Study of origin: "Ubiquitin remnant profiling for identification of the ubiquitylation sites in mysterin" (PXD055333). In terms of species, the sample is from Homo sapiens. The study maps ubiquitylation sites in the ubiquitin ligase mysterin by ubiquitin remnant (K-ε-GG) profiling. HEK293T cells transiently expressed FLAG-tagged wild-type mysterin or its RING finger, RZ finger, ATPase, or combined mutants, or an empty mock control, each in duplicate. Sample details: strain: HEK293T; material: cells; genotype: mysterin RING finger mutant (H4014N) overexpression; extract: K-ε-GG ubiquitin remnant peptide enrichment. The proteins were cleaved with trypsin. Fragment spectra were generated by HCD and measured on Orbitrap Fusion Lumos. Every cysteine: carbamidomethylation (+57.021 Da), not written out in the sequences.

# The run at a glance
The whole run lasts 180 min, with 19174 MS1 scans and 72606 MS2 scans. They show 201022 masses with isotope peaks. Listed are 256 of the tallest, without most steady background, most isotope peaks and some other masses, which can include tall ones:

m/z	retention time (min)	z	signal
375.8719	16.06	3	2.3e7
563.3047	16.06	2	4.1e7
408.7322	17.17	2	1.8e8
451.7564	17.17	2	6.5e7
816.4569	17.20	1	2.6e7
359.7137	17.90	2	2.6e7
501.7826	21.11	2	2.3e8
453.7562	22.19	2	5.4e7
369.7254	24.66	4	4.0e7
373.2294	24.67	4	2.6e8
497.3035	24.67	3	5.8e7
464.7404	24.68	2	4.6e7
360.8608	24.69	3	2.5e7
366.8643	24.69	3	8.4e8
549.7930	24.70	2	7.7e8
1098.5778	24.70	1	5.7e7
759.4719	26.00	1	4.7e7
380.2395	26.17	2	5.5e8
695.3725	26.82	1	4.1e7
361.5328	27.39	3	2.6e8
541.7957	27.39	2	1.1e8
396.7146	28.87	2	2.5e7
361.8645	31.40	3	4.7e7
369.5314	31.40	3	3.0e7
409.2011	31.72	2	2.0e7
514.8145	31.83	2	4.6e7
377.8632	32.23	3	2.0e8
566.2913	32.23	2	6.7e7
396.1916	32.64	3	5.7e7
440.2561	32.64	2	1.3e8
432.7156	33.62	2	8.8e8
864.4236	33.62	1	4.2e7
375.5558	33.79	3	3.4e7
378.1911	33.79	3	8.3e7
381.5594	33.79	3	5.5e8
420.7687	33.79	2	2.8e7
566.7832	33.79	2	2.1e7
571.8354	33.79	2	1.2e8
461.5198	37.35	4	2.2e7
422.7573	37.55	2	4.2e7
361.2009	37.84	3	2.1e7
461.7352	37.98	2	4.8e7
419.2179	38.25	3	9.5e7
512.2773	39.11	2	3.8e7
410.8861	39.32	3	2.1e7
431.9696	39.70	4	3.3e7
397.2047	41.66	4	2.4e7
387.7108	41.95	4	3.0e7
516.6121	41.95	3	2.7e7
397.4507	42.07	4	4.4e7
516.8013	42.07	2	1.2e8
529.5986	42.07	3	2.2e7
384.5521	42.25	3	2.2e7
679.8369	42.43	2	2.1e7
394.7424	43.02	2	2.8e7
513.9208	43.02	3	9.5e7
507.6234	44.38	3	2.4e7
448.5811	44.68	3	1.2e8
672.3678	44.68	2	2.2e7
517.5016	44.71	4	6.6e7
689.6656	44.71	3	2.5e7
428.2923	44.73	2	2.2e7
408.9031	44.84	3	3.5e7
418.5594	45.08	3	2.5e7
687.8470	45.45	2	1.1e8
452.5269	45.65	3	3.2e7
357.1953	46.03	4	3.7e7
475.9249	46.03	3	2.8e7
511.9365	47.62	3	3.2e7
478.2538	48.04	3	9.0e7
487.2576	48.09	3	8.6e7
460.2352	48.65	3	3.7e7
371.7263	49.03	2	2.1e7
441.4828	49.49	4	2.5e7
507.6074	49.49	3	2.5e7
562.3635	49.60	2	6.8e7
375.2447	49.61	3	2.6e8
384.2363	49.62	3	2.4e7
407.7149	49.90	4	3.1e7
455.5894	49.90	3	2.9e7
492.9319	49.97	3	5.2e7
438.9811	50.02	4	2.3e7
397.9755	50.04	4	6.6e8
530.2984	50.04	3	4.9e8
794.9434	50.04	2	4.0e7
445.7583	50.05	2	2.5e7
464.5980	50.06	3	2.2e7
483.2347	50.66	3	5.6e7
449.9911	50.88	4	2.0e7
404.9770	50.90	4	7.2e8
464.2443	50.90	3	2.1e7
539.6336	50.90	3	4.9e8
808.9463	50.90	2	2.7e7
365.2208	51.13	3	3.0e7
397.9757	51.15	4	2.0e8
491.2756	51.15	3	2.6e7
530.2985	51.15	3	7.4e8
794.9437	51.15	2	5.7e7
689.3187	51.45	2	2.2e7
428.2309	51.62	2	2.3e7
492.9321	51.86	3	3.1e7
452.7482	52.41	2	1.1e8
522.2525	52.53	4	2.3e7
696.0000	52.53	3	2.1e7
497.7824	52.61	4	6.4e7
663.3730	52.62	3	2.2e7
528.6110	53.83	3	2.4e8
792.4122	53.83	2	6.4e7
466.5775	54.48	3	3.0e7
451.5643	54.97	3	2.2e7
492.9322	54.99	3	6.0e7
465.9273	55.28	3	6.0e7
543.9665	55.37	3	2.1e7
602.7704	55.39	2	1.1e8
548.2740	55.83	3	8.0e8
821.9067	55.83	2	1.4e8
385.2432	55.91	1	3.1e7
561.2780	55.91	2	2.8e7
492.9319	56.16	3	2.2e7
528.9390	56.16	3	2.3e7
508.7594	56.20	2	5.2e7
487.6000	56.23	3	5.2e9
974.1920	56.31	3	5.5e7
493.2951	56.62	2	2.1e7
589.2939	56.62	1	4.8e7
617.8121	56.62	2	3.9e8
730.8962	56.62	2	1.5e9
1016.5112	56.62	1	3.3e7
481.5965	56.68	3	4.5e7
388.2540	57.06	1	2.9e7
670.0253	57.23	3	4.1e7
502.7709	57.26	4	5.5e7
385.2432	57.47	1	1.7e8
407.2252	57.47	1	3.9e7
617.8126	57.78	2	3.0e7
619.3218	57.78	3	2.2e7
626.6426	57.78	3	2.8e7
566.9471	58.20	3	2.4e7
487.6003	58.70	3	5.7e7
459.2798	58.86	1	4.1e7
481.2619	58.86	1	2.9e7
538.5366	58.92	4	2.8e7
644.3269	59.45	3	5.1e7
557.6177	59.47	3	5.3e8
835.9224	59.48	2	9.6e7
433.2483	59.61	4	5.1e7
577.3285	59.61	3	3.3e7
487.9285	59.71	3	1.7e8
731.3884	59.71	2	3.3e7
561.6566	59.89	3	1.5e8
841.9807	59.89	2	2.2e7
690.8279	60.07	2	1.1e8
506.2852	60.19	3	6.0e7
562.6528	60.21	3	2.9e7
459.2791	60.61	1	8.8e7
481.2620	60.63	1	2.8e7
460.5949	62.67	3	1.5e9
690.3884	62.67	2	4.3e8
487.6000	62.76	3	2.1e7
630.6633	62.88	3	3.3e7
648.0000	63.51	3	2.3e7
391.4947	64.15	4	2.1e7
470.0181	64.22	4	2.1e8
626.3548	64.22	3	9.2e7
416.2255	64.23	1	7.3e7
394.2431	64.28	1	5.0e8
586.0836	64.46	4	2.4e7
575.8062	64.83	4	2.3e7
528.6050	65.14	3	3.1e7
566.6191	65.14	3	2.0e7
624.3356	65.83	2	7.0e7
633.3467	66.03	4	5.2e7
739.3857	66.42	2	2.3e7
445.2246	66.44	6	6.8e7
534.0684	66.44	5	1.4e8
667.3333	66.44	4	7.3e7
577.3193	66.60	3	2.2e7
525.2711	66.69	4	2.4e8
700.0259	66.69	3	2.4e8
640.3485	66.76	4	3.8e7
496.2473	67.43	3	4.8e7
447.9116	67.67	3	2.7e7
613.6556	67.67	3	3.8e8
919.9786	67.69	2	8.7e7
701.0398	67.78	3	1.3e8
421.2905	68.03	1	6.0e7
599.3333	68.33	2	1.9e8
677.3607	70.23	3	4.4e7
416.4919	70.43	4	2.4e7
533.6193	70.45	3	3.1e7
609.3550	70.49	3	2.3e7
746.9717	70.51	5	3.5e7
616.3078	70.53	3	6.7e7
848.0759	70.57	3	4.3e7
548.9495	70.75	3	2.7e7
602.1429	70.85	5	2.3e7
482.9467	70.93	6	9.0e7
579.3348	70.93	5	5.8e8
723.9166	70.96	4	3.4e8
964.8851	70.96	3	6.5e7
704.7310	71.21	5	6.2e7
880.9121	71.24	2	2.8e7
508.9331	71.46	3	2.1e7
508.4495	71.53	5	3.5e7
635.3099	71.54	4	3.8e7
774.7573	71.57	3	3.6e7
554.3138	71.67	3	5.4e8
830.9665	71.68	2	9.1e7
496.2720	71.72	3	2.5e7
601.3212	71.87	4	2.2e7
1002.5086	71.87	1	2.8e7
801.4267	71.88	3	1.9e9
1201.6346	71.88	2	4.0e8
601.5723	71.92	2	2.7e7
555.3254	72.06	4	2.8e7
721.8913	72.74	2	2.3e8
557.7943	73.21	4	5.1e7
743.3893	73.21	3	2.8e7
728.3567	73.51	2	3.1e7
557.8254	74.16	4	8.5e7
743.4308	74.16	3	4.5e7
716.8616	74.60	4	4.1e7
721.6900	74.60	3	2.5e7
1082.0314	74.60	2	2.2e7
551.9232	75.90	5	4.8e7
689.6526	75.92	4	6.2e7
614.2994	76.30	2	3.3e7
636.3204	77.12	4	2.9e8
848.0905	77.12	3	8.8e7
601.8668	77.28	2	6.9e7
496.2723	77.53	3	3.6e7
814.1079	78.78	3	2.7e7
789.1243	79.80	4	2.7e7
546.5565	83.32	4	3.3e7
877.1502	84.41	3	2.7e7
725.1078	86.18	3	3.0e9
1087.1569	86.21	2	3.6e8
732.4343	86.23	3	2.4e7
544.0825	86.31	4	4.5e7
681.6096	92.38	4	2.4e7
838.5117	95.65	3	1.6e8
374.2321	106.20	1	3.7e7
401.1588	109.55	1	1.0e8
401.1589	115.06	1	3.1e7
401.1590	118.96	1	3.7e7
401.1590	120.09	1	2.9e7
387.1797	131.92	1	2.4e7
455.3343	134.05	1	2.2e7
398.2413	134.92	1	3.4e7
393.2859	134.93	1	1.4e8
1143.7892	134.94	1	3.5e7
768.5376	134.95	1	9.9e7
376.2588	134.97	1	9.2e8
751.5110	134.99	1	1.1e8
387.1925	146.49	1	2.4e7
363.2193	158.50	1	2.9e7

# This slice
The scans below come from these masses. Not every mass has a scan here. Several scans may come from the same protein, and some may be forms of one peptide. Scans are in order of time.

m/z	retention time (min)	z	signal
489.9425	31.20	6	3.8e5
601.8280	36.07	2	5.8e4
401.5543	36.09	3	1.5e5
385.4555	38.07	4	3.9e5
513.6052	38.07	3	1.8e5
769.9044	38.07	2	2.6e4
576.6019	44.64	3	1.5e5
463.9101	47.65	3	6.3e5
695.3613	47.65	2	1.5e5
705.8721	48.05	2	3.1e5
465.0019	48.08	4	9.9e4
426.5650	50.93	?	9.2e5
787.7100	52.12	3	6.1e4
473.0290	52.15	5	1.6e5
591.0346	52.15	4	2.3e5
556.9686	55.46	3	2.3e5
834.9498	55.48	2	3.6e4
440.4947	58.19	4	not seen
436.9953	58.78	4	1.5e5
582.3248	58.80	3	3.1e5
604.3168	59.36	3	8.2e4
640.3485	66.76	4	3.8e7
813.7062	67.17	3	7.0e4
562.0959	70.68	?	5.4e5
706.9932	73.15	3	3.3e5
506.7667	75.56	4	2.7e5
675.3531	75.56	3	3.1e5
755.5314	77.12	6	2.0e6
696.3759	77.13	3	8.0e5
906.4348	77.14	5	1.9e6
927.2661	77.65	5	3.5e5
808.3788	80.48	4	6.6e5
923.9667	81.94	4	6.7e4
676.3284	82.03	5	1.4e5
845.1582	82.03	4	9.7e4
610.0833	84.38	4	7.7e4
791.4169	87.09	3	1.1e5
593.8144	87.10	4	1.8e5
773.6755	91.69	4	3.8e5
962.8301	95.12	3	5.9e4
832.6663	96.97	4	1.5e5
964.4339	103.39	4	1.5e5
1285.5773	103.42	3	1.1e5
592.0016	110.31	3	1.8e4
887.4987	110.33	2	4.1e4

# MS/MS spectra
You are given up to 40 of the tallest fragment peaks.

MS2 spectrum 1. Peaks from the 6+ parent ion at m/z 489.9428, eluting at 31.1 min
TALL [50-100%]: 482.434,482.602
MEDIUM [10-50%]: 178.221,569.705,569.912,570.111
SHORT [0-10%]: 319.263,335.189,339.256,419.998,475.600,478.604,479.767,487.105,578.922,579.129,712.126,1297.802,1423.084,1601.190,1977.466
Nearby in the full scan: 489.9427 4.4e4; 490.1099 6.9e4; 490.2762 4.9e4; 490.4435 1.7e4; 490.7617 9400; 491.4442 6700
Peak assignments: nothing assigned
Candidate peptides: no reliable match

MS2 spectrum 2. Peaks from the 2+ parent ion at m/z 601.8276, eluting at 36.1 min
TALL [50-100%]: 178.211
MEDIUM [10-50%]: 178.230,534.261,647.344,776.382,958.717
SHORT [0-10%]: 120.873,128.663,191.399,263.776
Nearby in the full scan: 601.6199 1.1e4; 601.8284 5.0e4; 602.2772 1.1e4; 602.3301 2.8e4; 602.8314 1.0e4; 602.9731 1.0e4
Peak assignments: y5+ at 534.261, y6+ at 647.344, y7+ at 776.382
Candidate peptides:
- LAK[+114.0429]EIGSTNR: fairly high

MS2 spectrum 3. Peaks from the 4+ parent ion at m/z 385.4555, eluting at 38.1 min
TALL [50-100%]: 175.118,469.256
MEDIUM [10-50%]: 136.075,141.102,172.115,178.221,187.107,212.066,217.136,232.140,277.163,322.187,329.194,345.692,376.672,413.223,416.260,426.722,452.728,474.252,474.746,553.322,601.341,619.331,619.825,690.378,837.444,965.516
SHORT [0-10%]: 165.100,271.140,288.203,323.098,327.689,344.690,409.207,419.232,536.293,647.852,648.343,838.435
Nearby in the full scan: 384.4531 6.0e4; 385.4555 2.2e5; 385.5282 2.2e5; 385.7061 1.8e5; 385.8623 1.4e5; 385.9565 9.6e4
Peak assignments: y1+ at 175.118, y2+ at 288.203, y3+ at 416.260, y4+ at 553.322, y4++ at 277.163, y5+ at 690.378, y5++ at 345.692, y6+ at 837.444, y6++ at 419.232, y7+ at 965.516, y9++ at 647.852, y4-NH3+ at 536.293, y7-NH3++ at 474.746, a2+ at 217.136
Candidate peptides:
- MISK[+114.0429]QFHHQLR: high

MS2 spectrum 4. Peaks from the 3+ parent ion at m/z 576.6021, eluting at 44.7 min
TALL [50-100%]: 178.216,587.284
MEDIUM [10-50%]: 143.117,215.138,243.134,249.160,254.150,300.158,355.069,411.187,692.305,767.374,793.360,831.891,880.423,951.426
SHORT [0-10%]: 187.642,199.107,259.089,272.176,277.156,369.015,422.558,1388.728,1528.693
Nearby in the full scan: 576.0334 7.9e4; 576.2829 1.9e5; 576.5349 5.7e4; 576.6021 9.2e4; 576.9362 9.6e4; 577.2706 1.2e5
Peak assignments: y5+ at 692.305, y6+ at 793.360, y8+ at 951.426, b2+ at 277.156, a2+ at 249.160
Candidate peptides:
- YLEEK[+114.0429]GTTEEVCR: fairly high

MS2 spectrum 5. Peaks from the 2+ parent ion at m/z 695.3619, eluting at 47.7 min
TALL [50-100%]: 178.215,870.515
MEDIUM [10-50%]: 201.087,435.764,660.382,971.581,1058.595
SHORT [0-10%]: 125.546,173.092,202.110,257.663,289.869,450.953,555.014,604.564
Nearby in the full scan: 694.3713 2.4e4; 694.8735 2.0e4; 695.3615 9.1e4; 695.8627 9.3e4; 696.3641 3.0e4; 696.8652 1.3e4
Peak assignments: y5+ at 660.382, y7+ at 870.515, y7++ at 435.764, y8+ at 971.581, y9+ at 1058.595, b2+ at 201.087, a2+ at 173.092
Candidate peptides:
- AEMSTPLSVK[+114.0429]GR: fairly high

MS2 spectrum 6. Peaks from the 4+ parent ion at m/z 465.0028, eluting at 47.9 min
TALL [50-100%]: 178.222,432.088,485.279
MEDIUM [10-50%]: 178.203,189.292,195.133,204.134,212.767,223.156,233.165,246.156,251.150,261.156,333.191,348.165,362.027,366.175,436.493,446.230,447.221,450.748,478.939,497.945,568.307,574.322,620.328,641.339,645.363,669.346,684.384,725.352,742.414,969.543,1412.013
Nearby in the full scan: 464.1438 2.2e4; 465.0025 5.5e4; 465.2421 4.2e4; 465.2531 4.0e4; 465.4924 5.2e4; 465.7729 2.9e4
Peak assignments: y2+ at 333.191, y9++ at 641.339, y11+++ at 497.945, b2+ at 251.150, b3+ at 366.175, b3-H2O+ at 348.165, a2+ at 223.156
Candidate peptides:
- HLDPIRENLGK[+114.0429]HWK: low

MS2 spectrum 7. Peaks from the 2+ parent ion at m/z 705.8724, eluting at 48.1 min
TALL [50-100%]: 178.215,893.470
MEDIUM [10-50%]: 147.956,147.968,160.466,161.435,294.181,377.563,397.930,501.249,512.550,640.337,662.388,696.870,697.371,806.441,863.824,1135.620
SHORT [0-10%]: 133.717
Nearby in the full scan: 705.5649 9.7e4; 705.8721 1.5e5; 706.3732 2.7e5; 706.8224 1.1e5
Peak assignments: y2+ at 294.181, y6+ at 662.388, y8+ at 806.441, y9+ at 893.470, y10+ at 1135.620, b3-NH3+ at 501.249, precursor-H2O++ at 696.870, precursor-NH3++ at 697.371
Candidate peptides:
- QFK[+114.0429]SGSPVATFK: fairly high

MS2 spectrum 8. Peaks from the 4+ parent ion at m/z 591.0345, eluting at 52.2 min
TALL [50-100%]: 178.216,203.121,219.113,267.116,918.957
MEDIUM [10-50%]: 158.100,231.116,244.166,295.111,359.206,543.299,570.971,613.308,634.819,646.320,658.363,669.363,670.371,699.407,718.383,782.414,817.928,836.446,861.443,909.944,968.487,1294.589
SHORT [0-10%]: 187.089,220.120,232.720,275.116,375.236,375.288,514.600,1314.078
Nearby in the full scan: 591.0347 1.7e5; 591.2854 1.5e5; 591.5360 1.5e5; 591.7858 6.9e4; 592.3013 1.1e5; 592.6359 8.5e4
Peak assignments: y2+ at 244.166, y5+ at 543.299, y6+ at 699.407, y7+ at 836.446, y12++ at 782.414, y13++ at 817.928, y14++ at 861.443, y15++ at 918.957, y16++ at 968.487, b2+ at 295.111, y15-H2O++ at 909.944, a2+ at 267.116, internal MV-CO at 203.121, internal MV at 231.116
Candidate peptides:
- YMMVDSAEDQK[+114.0429]IHRPMAPK: high

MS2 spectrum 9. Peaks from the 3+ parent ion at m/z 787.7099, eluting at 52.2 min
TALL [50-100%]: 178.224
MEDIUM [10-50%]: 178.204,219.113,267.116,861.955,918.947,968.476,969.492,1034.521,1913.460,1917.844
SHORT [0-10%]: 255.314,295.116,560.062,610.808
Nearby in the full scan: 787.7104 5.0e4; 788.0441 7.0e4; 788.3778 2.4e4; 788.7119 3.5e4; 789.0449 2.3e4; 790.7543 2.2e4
Same neutral mass as scan 8, in a different charge state and at about the same time. Shared peaks include scan 8's b2+, y15++ and y16++.
Peak assignments: y15++ at 918.947, y16++ at 968.476, b2+ at 295.116, a2+ at 267.116
Candidate peptides:
- YMMVDSAEDQK[+114.0429]IHRPMAPK: low

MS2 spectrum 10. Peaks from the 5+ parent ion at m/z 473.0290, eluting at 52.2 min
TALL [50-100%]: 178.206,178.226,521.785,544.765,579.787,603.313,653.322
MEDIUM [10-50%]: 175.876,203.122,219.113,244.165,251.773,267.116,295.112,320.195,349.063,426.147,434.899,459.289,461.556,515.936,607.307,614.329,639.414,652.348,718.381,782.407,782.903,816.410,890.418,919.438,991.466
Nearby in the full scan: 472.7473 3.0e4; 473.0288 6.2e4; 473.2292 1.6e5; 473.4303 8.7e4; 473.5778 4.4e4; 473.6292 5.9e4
The same neutral mass as scan 8, in a different charge state and at about the same time. The peaks in common include scan 8's b2+, y2+ and y12++.
Peak assignments: y2+ at 244.165, y12++ at 782.407, b2+ at 295.112, b3+ at 426.147, a2+ at 267.116, y12++ isotope at 782.903
Candidate peptides:
- YMMVDSAEDQK[+114.0429]IHRPMAPK: low

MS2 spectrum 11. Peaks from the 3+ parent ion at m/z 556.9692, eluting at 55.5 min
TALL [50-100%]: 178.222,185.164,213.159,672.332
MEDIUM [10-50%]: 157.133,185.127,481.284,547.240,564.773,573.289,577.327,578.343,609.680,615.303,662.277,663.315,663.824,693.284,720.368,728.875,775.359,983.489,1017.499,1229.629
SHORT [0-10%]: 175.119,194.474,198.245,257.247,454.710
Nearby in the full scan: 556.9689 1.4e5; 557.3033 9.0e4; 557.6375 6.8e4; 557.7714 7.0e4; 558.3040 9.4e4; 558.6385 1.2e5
Peak assignments: y1+ at 175.119, y4+ at 547.240, y5+ at 662.277, y6+ at 775.359, y7+ at 1017.499, y8++ at 573.289, y10++ at 672.332, y11++ at 728.875, b2+ at 213.159, y8-NH3++ at 564.773, y10-NH3++ at 663.824, y11-NH3++ at 720.368, a2+ at 185.164
Candidate peptides:
- VLLPTQK[+114.0429]IDNEER: high

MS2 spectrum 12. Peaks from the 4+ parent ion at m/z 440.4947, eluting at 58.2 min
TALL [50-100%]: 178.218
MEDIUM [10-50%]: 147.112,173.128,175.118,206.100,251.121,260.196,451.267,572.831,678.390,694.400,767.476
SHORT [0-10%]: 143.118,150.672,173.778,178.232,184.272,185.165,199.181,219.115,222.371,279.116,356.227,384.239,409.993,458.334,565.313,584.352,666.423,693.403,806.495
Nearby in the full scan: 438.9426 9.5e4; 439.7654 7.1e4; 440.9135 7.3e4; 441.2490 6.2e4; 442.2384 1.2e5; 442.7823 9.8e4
Peak assignments: y1+ at 147.112, y2+ at 260.196, y4+ at 458.334, y6+ at 666.423, y7+ at 767.476, y7++ at 384.239, b2+ at 279.116, a2+ at 251.121
Candidate peptides:
- MFAK[+114.0429]GTEITHAVVIK: high

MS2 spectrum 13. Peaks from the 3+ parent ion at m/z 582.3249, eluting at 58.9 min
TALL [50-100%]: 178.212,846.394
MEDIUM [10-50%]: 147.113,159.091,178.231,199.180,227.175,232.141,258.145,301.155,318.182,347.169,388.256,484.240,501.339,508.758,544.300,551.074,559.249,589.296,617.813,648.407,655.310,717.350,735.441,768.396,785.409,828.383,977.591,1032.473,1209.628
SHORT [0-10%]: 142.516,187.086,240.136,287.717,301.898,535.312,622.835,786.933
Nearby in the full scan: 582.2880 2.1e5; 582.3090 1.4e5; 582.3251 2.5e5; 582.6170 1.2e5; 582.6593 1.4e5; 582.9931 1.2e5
Peak assignments: y1+ at 147.113, y3+ at 388.256, y4+ at 501.339, y5+ at 648.407, y6+ at 735.441, y7+ at 977.591, b6+ at 655.310, b7+ at 768.396, y2-NH3+ at 258.145, y12-H2O++ at 786.933
Candidate peptides:
- GPQKDELK[+114.0429]SFILQK: high

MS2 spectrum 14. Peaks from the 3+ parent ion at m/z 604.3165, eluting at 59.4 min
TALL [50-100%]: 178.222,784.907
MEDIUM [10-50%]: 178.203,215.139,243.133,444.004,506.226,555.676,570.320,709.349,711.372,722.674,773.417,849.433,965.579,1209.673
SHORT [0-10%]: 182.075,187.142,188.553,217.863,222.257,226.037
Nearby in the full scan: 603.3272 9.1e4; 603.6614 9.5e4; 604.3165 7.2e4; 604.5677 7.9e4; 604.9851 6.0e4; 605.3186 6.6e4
Peak assignments: y10++ at 711.372, y11++ at 784.907, y12++ at 849.433, b2+ at 243.133, a2+ at 215.139
Candidate peptides:
- IEFYELDKK[+114.0429]ENIR: medium
- IEFYELDK[+114.0429]KENIR: very low
Same sequence; the site is what is uncertain.

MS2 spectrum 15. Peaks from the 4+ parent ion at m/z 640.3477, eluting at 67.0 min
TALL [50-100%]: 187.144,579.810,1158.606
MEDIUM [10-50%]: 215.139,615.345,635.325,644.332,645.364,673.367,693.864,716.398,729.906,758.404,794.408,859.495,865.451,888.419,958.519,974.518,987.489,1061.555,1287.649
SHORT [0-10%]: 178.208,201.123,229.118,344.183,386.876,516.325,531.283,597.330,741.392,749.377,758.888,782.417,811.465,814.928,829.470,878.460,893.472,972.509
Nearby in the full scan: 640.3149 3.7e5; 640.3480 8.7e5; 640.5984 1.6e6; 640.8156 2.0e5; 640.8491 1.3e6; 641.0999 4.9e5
Peak assignments: y7+ at 888.419, y8+ at 987.489, b11++ at 673.367, b12++ at 729.906
Candidate peptides:
- GVIHKDLK[+114.0429]PENILVDNDFHIK: very low
- GVIHK[+114.0429]DLKPENILVDNDFHIK: very low
Same sequence; the site is what is uncertain.

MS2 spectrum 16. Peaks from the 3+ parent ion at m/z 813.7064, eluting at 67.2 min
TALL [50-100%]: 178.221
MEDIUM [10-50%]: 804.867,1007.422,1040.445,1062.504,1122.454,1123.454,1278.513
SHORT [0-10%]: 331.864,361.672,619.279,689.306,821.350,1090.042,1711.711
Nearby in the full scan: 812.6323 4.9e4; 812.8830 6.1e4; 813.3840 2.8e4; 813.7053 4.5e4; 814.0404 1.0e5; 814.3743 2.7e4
Peak assignments: y7+ at 821.350, y9+ at 1007.422, y10+ at 1122.454, y12+ at 1278.513, y13++ at 689.306, b8+ at 1062.504, y10+ isotope at 1123.454
Candidate peptides:
- NK[+114.0429]CEFLVGVGVDGEDNTVGCR: fairly high

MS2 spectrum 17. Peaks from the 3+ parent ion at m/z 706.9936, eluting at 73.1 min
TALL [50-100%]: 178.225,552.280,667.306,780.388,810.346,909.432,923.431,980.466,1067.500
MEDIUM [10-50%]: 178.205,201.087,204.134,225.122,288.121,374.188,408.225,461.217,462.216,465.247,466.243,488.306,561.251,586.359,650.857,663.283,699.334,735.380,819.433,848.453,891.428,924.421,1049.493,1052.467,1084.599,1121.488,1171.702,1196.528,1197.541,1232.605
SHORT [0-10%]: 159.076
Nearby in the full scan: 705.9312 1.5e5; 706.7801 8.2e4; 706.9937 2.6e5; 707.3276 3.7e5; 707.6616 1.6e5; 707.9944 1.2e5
Peak assignments: y2+ at 204.134, y4+ at 408.225, y5+ at 465.247, y6+ at 552.280, y7+ at 667.306, y8+ at 780.388, y9+ at 909.432, y10+ at 980.466, y11+ at 1067.500, y12+ at 1196.528, b2+ at 374.188, b3+ at 461.217, b5+ at 663.283, b6+ at 810.346, b7+ at 923.431, b7++ at 462.216, b8+ at 1052.467, y9-H2O+ at 891.428, y11-H2O+ at 1049.493, b9-H2O+ at 1121.488, b9-H2O++ at 561.251, internal SA at 159.076, internal AE at 201.087, internal ESA at 288.121, y12+ isotope at 1197.541
Candidate peptides:
- MK[+114.0429]SSDFLESAELDSGGFGK: high

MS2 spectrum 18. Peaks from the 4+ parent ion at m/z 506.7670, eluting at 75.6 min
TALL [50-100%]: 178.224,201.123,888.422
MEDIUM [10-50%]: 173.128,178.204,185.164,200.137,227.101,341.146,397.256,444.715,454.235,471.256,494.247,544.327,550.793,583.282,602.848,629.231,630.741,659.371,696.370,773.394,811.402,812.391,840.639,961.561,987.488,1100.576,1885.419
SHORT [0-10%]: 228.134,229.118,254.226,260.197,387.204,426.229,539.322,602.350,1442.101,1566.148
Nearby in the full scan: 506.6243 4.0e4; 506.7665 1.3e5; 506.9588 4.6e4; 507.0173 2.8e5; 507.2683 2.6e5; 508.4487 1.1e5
Peak assignments: y2+ at 260.197, y3+ at 397.256, y4+ at 544.327, y6+ at 773.394, y6++ at 387.204, y7+ at 888.422, y7++ at 444.715, y8+ at 987.488, y8++ at 494.247, y9+ at 1100.576, y9++ at 550.793, b2+ at 229.118, b3+ at 471.256, b6+ at 811.402, b3-NH3+ at 454.235, a2+ at 201.123, internal NI-CO at 200.137, internal PE at 227.101, internal NI at 228.134, internal PEN at 341.146, internal K[+114.0429]PEN at 583.282
Candidate peptides:
- DLK[+114.0429]PENILVDNDFHIK: high

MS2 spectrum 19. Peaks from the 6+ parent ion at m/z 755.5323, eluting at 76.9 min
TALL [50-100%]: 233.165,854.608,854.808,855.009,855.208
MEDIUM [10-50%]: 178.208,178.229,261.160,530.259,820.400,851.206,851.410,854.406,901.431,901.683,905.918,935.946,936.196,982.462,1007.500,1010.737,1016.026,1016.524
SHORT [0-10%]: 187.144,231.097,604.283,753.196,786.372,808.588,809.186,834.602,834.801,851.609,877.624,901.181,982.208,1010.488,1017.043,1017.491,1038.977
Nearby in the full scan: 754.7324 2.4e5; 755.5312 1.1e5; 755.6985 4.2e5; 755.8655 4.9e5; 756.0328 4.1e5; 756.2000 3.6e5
Peak assignments: y4+ at 530.259, y6+ at 901.431, y14++ at 905.918, y14+++ at 604.283, y16++ at 1038.977, b2+ at 261.160, a2+ at 233.165
Candidate peptides:
- FITEIWHPNVDKNGDVCISILHEPGEDKYGYEK[+114.0429]PEER: low
- FITEIWHPNVDKNGDVCISILHEPGEDK[+114.0429]YGYEKPEER: very low
Same sequence; the site is what is uncertain.

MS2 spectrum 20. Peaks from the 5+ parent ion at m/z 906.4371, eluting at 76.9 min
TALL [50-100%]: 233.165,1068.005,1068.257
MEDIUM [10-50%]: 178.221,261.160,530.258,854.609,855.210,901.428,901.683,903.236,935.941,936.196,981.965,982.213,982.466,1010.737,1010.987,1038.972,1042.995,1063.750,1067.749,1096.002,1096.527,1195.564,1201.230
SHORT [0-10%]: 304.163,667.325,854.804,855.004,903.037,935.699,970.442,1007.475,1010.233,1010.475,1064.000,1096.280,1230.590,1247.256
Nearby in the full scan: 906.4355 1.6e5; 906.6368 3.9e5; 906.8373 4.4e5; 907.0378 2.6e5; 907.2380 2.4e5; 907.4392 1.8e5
Peak assignments: y2+ at 304.163, y4+ at 530.258, y8+ at 1007.475, y15++ at 970.442, y16++ at 1038.972, y19++ at 1195.564, y30+++ at 1201.230, b2+ at 261.160, a2+ at 233.165, precursor-NH3^5 at 903.037, precursor-NH3^5 isotope at 903.236
Candidate peptides:
- FITEIWHPNVDKNGDVCISILHEPGEDK[+114.0429]YGYEKPEER: low
- FITEIWHPNVDKNGDVCISILHEPGEDKYGYEK[+114.0429]PEER: very low
Same sequence; the site is what is uncertain.

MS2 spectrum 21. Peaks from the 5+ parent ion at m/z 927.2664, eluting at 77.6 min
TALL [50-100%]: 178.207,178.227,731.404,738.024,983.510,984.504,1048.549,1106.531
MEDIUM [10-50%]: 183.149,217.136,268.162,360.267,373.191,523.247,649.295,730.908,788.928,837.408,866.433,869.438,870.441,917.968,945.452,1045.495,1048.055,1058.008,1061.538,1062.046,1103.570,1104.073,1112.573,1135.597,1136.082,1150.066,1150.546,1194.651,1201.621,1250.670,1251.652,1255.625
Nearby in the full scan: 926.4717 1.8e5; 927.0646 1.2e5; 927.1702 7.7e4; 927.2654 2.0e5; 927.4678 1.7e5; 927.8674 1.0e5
Peak assignments: nothing assigned
Candidate peptides: no confident match

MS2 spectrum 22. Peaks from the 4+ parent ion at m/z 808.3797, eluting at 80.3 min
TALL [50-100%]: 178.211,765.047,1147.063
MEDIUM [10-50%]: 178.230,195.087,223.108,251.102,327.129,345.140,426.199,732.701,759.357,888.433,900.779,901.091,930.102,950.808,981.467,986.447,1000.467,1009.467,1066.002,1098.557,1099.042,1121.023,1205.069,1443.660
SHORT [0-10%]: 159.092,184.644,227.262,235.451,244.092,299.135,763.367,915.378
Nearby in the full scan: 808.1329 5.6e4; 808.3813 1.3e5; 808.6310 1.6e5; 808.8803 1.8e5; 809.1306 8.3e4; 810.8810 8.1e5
Peak assignments: y9+ at 981.467, y12+ at 1443.660, y19++ at 1098.557, y19+++ at 732.701, y20++ at 1147.063, y20+++ at 765.047, b3+ at 244.092, b4+ at 345.140, b4-H2O+ at 327.129, b5-H2O+ at 426.199, internal SY-CO at 223.108, internal SY at 251.102, immonium W at 159.092
Candidate peptides:
- GDATVSYEDPPTAK[+114.0429]AAVEWFDGKDFQGSK: low

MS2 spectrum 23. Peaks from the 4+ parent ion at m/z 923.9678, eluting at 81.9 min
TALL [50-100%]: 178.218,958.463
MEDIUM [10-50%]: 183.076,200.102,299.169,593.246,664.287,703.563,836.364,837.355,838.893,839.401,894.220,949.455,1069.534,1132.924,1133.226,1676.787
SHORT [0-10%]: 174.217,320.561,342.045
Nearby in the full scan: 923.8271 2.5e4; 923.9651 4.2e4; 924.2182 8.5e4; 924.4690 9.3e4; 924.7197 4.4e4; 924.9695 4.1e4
Peak assignments: y5+ at 593.246, y6+ at 664.287, y8+ at 836.364, y9+ at 949.455, y14+ at 1676.787, y14++ at 838.893, y17++ at 958.463, b2+ at 200.102, b3+ at 299.169, b2-NH3+ at 183.076, y14++ isotope at 839.401
Candidate peptides:
- AQVPGSSPGLLSLSLNQQPAAPECK[+114.0429]VLTAAGNSCR: low

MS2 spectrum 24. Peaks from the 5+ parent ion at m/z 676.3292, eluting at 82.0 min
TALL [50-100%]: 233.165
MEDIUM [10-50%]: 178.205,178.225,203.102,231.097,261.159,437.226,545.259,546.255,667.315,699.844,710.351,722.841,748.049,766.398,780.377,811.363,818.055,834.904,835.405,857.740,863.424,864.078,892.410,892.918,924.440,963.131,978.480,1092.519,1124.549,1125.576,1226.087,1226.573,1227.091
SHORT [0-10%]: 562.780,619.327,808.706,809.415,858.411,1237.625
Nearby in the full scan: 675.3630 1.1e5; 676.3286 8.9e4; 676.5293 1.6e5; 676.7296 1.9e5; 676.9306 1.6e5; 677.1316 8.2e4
Peak assignments: y5+ at 545.259, y7+ at 811.363, y8+ at 924.440, y10+ at 1124.549, y10++ at 562.780, y15++ at 834.904, y16++ at 892.410, y21++ at 1226.087, y24+++ at 963.131, b2+ at 261.159, b10+ at 1237.625, b10++ at 619.327, a2+ at 233.165, internal TE-CO at 203.102, internal TE at 231.097, y16++ isotope at 892.918
Candidate peptides:
- FITEIWHPNVDK[+114.0429]N[+0.9840]GDVCISILHEPGEDK: fairly high

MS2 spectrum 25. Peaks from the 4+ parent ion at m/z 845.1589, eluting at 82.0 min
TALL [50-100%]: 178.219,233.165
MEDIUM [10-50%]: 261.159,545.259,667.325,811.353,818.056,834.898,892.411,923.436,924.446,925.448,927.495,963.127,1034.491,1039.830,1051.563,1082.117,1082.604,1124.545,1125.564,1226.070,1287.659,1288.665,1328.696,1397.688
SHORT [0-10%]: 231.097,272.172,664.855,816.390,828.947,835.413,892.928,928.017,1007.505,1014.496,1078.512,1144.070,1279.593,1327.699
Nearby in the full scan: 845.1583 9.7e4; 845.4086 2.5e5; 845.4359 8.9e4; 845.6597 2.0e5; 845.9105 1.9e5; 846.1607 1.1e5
The same neutral mass as scan 24, at another charge and at about the same time. Shared peaks include scan 24's y5+, y7+, y8+, y10+, y15++, y16++, y21++ and y24+++.
Peak assignments: y5+ at 545.259, y7+ at 811.353, y8+ at 924.446, y10+ at 1124.545, y12+ at 1397.688, y15++ at 834.898, y16++ at 892.411, y21++ at 1226.070, y23+++ at 925.448, y24+++ at 963.127, y26+++ at 1039.830, b2+ at 261.159, a2+ at 233.165, internal TE at 231.097
Candidate peptides:
- FITEIWHPNVDK[+114.0429]N[+0.9840]GDVCISILHEPGEDK: fairly high

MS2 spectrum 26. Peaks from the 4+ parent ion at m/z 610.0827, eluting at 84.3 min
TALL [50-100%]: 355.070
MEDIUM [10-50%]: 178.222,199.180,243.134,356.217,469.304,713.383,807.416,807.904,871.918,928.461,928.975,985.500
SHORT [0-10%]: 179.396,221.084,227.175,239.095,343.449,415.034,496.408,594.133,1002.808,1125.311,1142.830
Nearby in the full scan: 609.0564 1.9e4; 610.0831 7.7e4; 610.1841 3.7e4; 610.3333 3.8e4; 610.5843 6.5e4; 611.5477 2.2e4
Peak assignments: y11++ at 713.383, y13++ at 807.416, y14++ at 871.918, y15++ at 928.461, b2+ at 227.175, b4+ at 469.304, a2+ at 199.180, internal ILE at 356.217
Candidate peptides:
- IILEIIEGMCYLHGK[+114.0429]GVIHK: medium
- IILEIIEGMCYLHGKGVIHK[+114.0429]: very low
Same sequence; the site is what is uncertain.

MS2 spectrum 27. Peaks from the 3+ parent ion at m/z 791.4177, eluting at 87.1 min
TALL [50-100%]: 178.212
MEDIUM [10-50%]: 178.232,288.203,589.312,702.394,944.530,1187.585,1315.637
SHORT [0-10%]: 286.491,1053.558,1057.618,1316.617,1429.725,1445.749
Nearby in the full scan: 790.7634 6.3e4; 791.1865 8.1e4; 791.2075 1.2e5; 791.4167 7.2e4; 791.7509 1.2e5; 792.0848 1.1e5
Peak assignments: y2+ at 288.203, y4+ at 589.312, y5+ at 702.394, y6+ at 944.530, y7+ at 1057.618, b11+ at 1187.585, b13+ at 1315.637
Candidate peptides:
- REPFLLSGGDDGALK[+114.0429]IWDLR: fairly high

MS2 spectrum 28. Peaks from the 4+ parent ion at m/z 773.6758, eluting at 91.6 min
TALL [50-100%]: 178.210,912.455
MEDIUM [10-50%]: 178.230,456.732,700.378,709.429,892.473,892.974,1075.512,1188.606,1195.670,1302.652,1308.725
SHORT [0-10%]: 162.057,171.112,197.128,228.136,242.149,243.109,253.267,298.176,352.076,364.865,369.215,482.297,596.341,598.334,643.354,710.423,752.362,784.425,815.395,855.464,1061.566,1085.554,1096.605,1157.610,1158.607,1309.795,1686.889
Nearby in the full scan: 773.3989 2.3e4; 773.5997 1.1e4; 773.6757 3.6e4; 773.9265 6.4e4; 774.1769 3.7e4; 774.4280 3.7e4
Peak assignments: nothing assigned
Candidate peptides: no confident match

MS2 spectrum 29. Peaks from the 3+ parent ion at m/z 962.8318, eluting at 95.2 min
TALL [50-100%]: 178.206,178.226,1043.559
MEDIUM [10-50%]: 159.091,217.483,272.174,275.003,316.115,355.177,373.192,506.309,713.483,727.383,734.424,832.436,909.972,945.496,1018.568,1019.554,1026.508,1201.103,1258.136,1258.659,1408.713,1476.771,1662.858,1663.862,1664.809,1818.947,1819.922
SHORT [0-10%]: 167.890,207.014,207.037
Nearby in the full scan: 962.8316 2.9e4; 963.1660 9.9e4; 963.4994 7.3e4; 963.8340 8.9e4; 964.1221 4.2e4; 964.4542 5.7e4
Peak assignments: y4+ at 506.309, y6+ at 734.424, y9+ at 1018.568, y12+ at 1476.771, y13+ at 1662.858, y15+ at 1818.947, y15++ at 909.972, y16++ at 945.496, y18++ at 1043.559, y21++ at 1201.103, b3+ at 373.192, b3-H2O+ at 355.177, internal GEE at 316.115, immonium W at 159.091, y13+ isotope at 1663.862
Candidate peptides:
- VSWLGEEPVAGVWSEK[+114.0429]GQVEVFALR: fairly high

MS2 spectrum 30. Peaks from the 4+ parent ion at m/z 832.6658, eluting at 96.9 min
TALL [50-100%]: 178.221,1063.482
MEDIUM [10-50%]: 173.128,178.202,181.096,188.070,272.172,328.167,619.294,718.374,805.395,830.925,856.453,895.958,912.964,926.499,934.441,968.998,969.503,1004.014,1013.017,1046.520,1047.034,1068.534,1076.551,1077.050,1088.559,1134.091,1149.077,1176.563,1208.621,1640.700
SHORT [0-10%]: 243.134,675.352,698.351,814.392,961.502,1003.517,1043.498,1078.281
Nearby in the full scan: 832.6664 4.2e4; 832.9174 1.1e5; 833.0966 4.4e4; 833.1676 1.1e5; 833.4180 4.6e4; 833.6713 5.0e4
Peak assignments: y5+ at 619.294, y6+ at 718.374, y7+ at 805.395, y8+ at 934.441, y9+ at 1063.482, y10+ at 1176.563, b13++ at 830.925, b15++ at 968.998, b16+++ at 675.352, b17++ at 1076.551, b2-H2O+ at 181.096, b3-H2O+ at 328.167, b16-H2O++ at 1003.517, b16-NH3++ at 1004.014, internal IE at 243.134, b15++ isotope at 969.503, b17++ isotope at 1077.050
Candidate peptides:
- PTFPGIEEK[+114.0429]FRPFYLSQLEESVEEDVK: fairly high

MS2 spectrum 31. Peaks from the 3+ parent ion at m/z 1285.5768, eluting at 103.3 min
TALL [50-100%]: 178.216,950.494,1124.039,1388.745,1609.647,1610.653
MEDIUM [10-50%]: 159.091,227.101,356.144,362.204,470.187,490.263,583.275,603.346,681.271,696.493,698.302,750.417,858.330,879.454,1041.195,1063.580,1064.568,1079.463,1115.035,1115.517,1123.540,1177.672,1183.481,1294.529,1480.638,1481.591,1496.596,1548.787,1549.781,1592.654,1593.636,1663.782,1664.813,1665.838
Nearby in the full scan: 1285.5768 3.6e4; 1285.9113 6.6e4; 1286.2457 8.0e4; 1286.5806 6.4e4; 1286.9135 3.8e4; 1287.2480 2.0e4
Peak assignments: y3+ at 362.204, y4+ at 490.263, y5+ at 603.346, y6+ at 750.417, y7+ at 879.454, y8+ at 950.494, y9+ at 1063.580, y12+ at 1388.745, y13+ at 1548.787, y14+ at 1663.782, y19++ at 1123.540, b10+ at 1294.529, b12+ at 1609.647, y19-NH3++ at 1115.035, internal EP at 227.101, internal EPE at 356.144, internal PEEN at 470.187, internal PEENL at 583.275, internal PEENLD at 698.302, immonium W at 159.091, y19++ isotope at 1124.039, y13+ isotope at 1549.781, b12+ isotope at 1610.653
Candidate peptides:
- WK[+114.0429]GFSDEDNTWEPEENLDCPDLIAEFLQSQK: fairly high

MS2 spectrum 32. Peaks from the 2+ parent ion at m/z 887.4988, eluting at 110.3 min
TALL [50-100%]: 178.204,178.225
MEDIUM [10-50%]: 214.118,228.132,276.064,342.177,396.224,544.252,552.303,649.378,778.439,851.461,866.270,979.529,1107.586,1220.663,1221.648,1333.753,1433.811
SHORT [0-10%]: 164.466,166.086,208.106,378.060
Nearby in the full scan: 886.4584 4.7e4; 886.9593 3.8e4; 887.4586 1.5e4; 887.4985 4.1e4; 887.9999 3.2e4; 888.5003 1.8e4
Peak assignments: y4+ at 552.303, y6+ at 851.461, y7+ at 979.529, y8+ at 1107.586, y9+ at 1220.663, y10+ at 1333.753, b3+ at 214.118, b4+ at 342.177, b8-NH3+ at 778.439
Candidate peptides:
- GGVQVLLQQWIEYIK: high

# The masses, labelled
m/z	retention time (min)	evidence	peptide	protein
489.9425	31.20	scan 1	unknown	-
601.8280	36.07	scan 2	LAK[+114.0429]EIGSTNR	TRMT2A
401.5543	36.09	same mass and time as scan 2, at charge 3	LAK[+114.0429]EIGSTNR	TRMT2A
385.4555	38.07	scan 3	MISK[+114.0429]QFHHQLR	EIF3CL (or a close relative)
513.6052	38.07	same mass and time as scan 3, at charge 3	MISK[+114.0429]QFHHQLR	EIF3CL (or a close relative)
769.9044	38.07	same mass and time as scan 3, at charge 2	MISK[+114.0429]QFHHQLR	EIF3CL (or a close relative)
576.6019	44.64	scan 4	YLEEK[+114.0429]GTTEEVCR	EIF3CL (or a close relative)
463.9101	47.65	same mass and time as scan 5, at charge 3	AEMSTPLSVK[+114.0429]GR	RIPK1
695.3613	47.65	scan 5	AEMSTPLSVK[+114.0429]GR	RIPK1
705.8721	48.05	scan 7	QFK[+114.0429]SGSPVATFK	GRWD1
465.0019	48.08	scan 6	HLDPIRENLGK[+114.0429]HWK (uncertain)	RIPK1, if the peptide is right
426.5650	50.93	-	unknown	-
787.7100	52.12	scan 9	YMMVDSAEDQK[+114.0429]IHRPMAPK (uncertain)	CUEDC2, if the peptide is right
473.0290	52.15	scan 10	YMMVDSAEDQK[+114.0429]IHRPMAPK (uncertain)	CUEDC2, if the peptide is right
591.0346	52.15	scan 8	YMMVDSAEDQK[+114.0429]IHRPMAPK	CUEDC2
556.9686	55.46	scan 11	VLLPTQK[+114.0429]IDNEER	LTV1
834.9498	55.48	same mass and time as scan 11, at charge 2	VLLPTQK[+114.0429]IDNEER	LTV1
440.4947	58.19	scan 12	MFAK[+114.0429]GTEITHAVVIK	EIF3CL (or a close relative)
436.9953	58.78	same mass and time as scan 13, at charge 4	GPQKDELK[+114.0429]SFILQK	CUEDC2
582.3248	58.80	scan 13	GPQKDELK[+114.0429]SFILQK	CUEDC2
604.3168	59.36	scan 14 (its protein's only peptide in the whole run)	IEFYELDKK[+114.0429]ENIR (site uncertain)	PMM2 (rests on one peptide)
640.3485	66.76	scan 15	GVIHKDLK[+114.0429]PENILVDNDFHIK (only a guess)	RIPK1, if the peptide is right
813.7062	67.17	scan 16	NK[+114.0429]CEFLVGVGVDGEDNTVGCR	TRMT2A
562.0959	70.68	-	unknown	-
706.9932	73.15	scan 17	MK[+114.0429]SSDFLESAELDSGGFGK	RIPK1
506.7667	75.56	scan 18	DLK[+114.0429]PENILVDNDFHIK	RIPK1
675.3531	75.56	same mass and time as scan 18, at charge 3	DLK[+114.0429]PENILVDNDFHIK	RIPK1
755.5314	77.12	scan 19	FITEIWHPNVDKNGDVCISILHEPGEDKYGYEK[+114.0429]PEER (only a guess)	UBE2G1, if the peptide is right
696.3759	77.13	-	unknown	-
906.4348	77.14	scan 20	FITEIWHPNVDKNGDVCISILHEPGEDK[+114.0429]YGYEKPEER (only a guess)	UBE2G1, if the peptide is right
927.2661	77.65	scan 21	unknown	-
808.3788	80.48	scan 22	GDATVSYEDPPTAK[+114.0429]AAVEWFDGKDFQGSK (uncertain)	EWSR1, if the peptide is right
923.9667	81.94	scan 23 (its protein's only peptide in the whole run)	AQVPGSSPGLLSLSLNQQPAAPECK[+114.0429]VLTAAGNSCR (uncertain)	THOC6, if the peptide is right (rests on one peptide)
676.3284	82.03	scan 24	FITEIWHPNVDK[+114.0429]N[+0.9840]GDVCISILHEPGEDK	UBE2G1
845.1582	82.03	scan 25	FITEIWHPNVDK[+114.0429]N[+0.9840]GDVCISILHEPGEDK	UBE2G1
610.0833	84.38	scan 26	IILEIIEGMCYLHGK[+114.0429]GVIHK (site uncertain)	RIPK1
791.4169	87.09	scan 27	REPFLLSGGDDGALK[+114.0429]IWDLR	GRWD1
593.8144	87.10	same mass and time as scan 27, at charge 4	REPFLLSGGDDGALK[+114.0429]IWDLR	GRWD1
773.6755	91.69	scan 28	unknown	-
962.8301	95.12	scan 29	VSWLGEEPVAGVWSEK[+114.0429]GQVEVFALR	GRWD1
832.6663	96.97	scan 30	PTFPGIEEK[+114.0429]FRPFYLSQLEESVEEDVK	RIPK1
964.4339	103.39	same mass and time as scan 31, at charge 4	WK[+114.0429]GFSDEDNTWEPEENLDCPDLIAEFLQSQK	CBX1
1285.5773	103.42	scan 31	WK[+114.0429]GFSDEDNTWEPEENLDCPDLIAEFLQSQK	CBX1
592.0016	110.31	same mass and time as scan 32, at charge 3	GGVQVLLQQWIEYIK	CUL4B
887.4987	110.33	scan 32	GGVQVLLQQWIEYIK	CUL4B

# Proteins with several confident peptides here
- Scans 2 and 16: 2 peptides of tRNA (uracil-5-)-methyltransferase homolog A (TRMT2A, Q8IZ69). These scans cover residues 198-207 and 241-261 of its 625 residues.
- Scans 3, 4 and 12: 3 peptides of Eukaryotic translation initiation factor 3 subunit C-like protein (EIF3CL, B5ME19). These scans cover residues 318-332, 490-502 and 710-720 of its 914 residues. Each could also come from a close relative.
- Scans 5, 17, 18, 26 and 30: 5 peptides of Receptor-interacting serine/threonine-protein kinase 1 (RIPK1, Q13546). These scans cover residues 12-30, 106-153 and 276-302 of its 671 residues. Scans 6 and 15 may belong here too.
- Scans 7, 27 and 29: 3 peptides of Glutamate-rich WD repeat-containing protein 1 (GRWD1, Q9BQ67). These scans cover residues 157-181 and 319-350 of its 446 residues.
- Scans 8 and 13: 2 peptides of CUE domain-containing protein 2 (CUEDC2, Q9H467). These scans cover residues 206-238 of its 287 residues. Scans 9 and 10 may belong here too.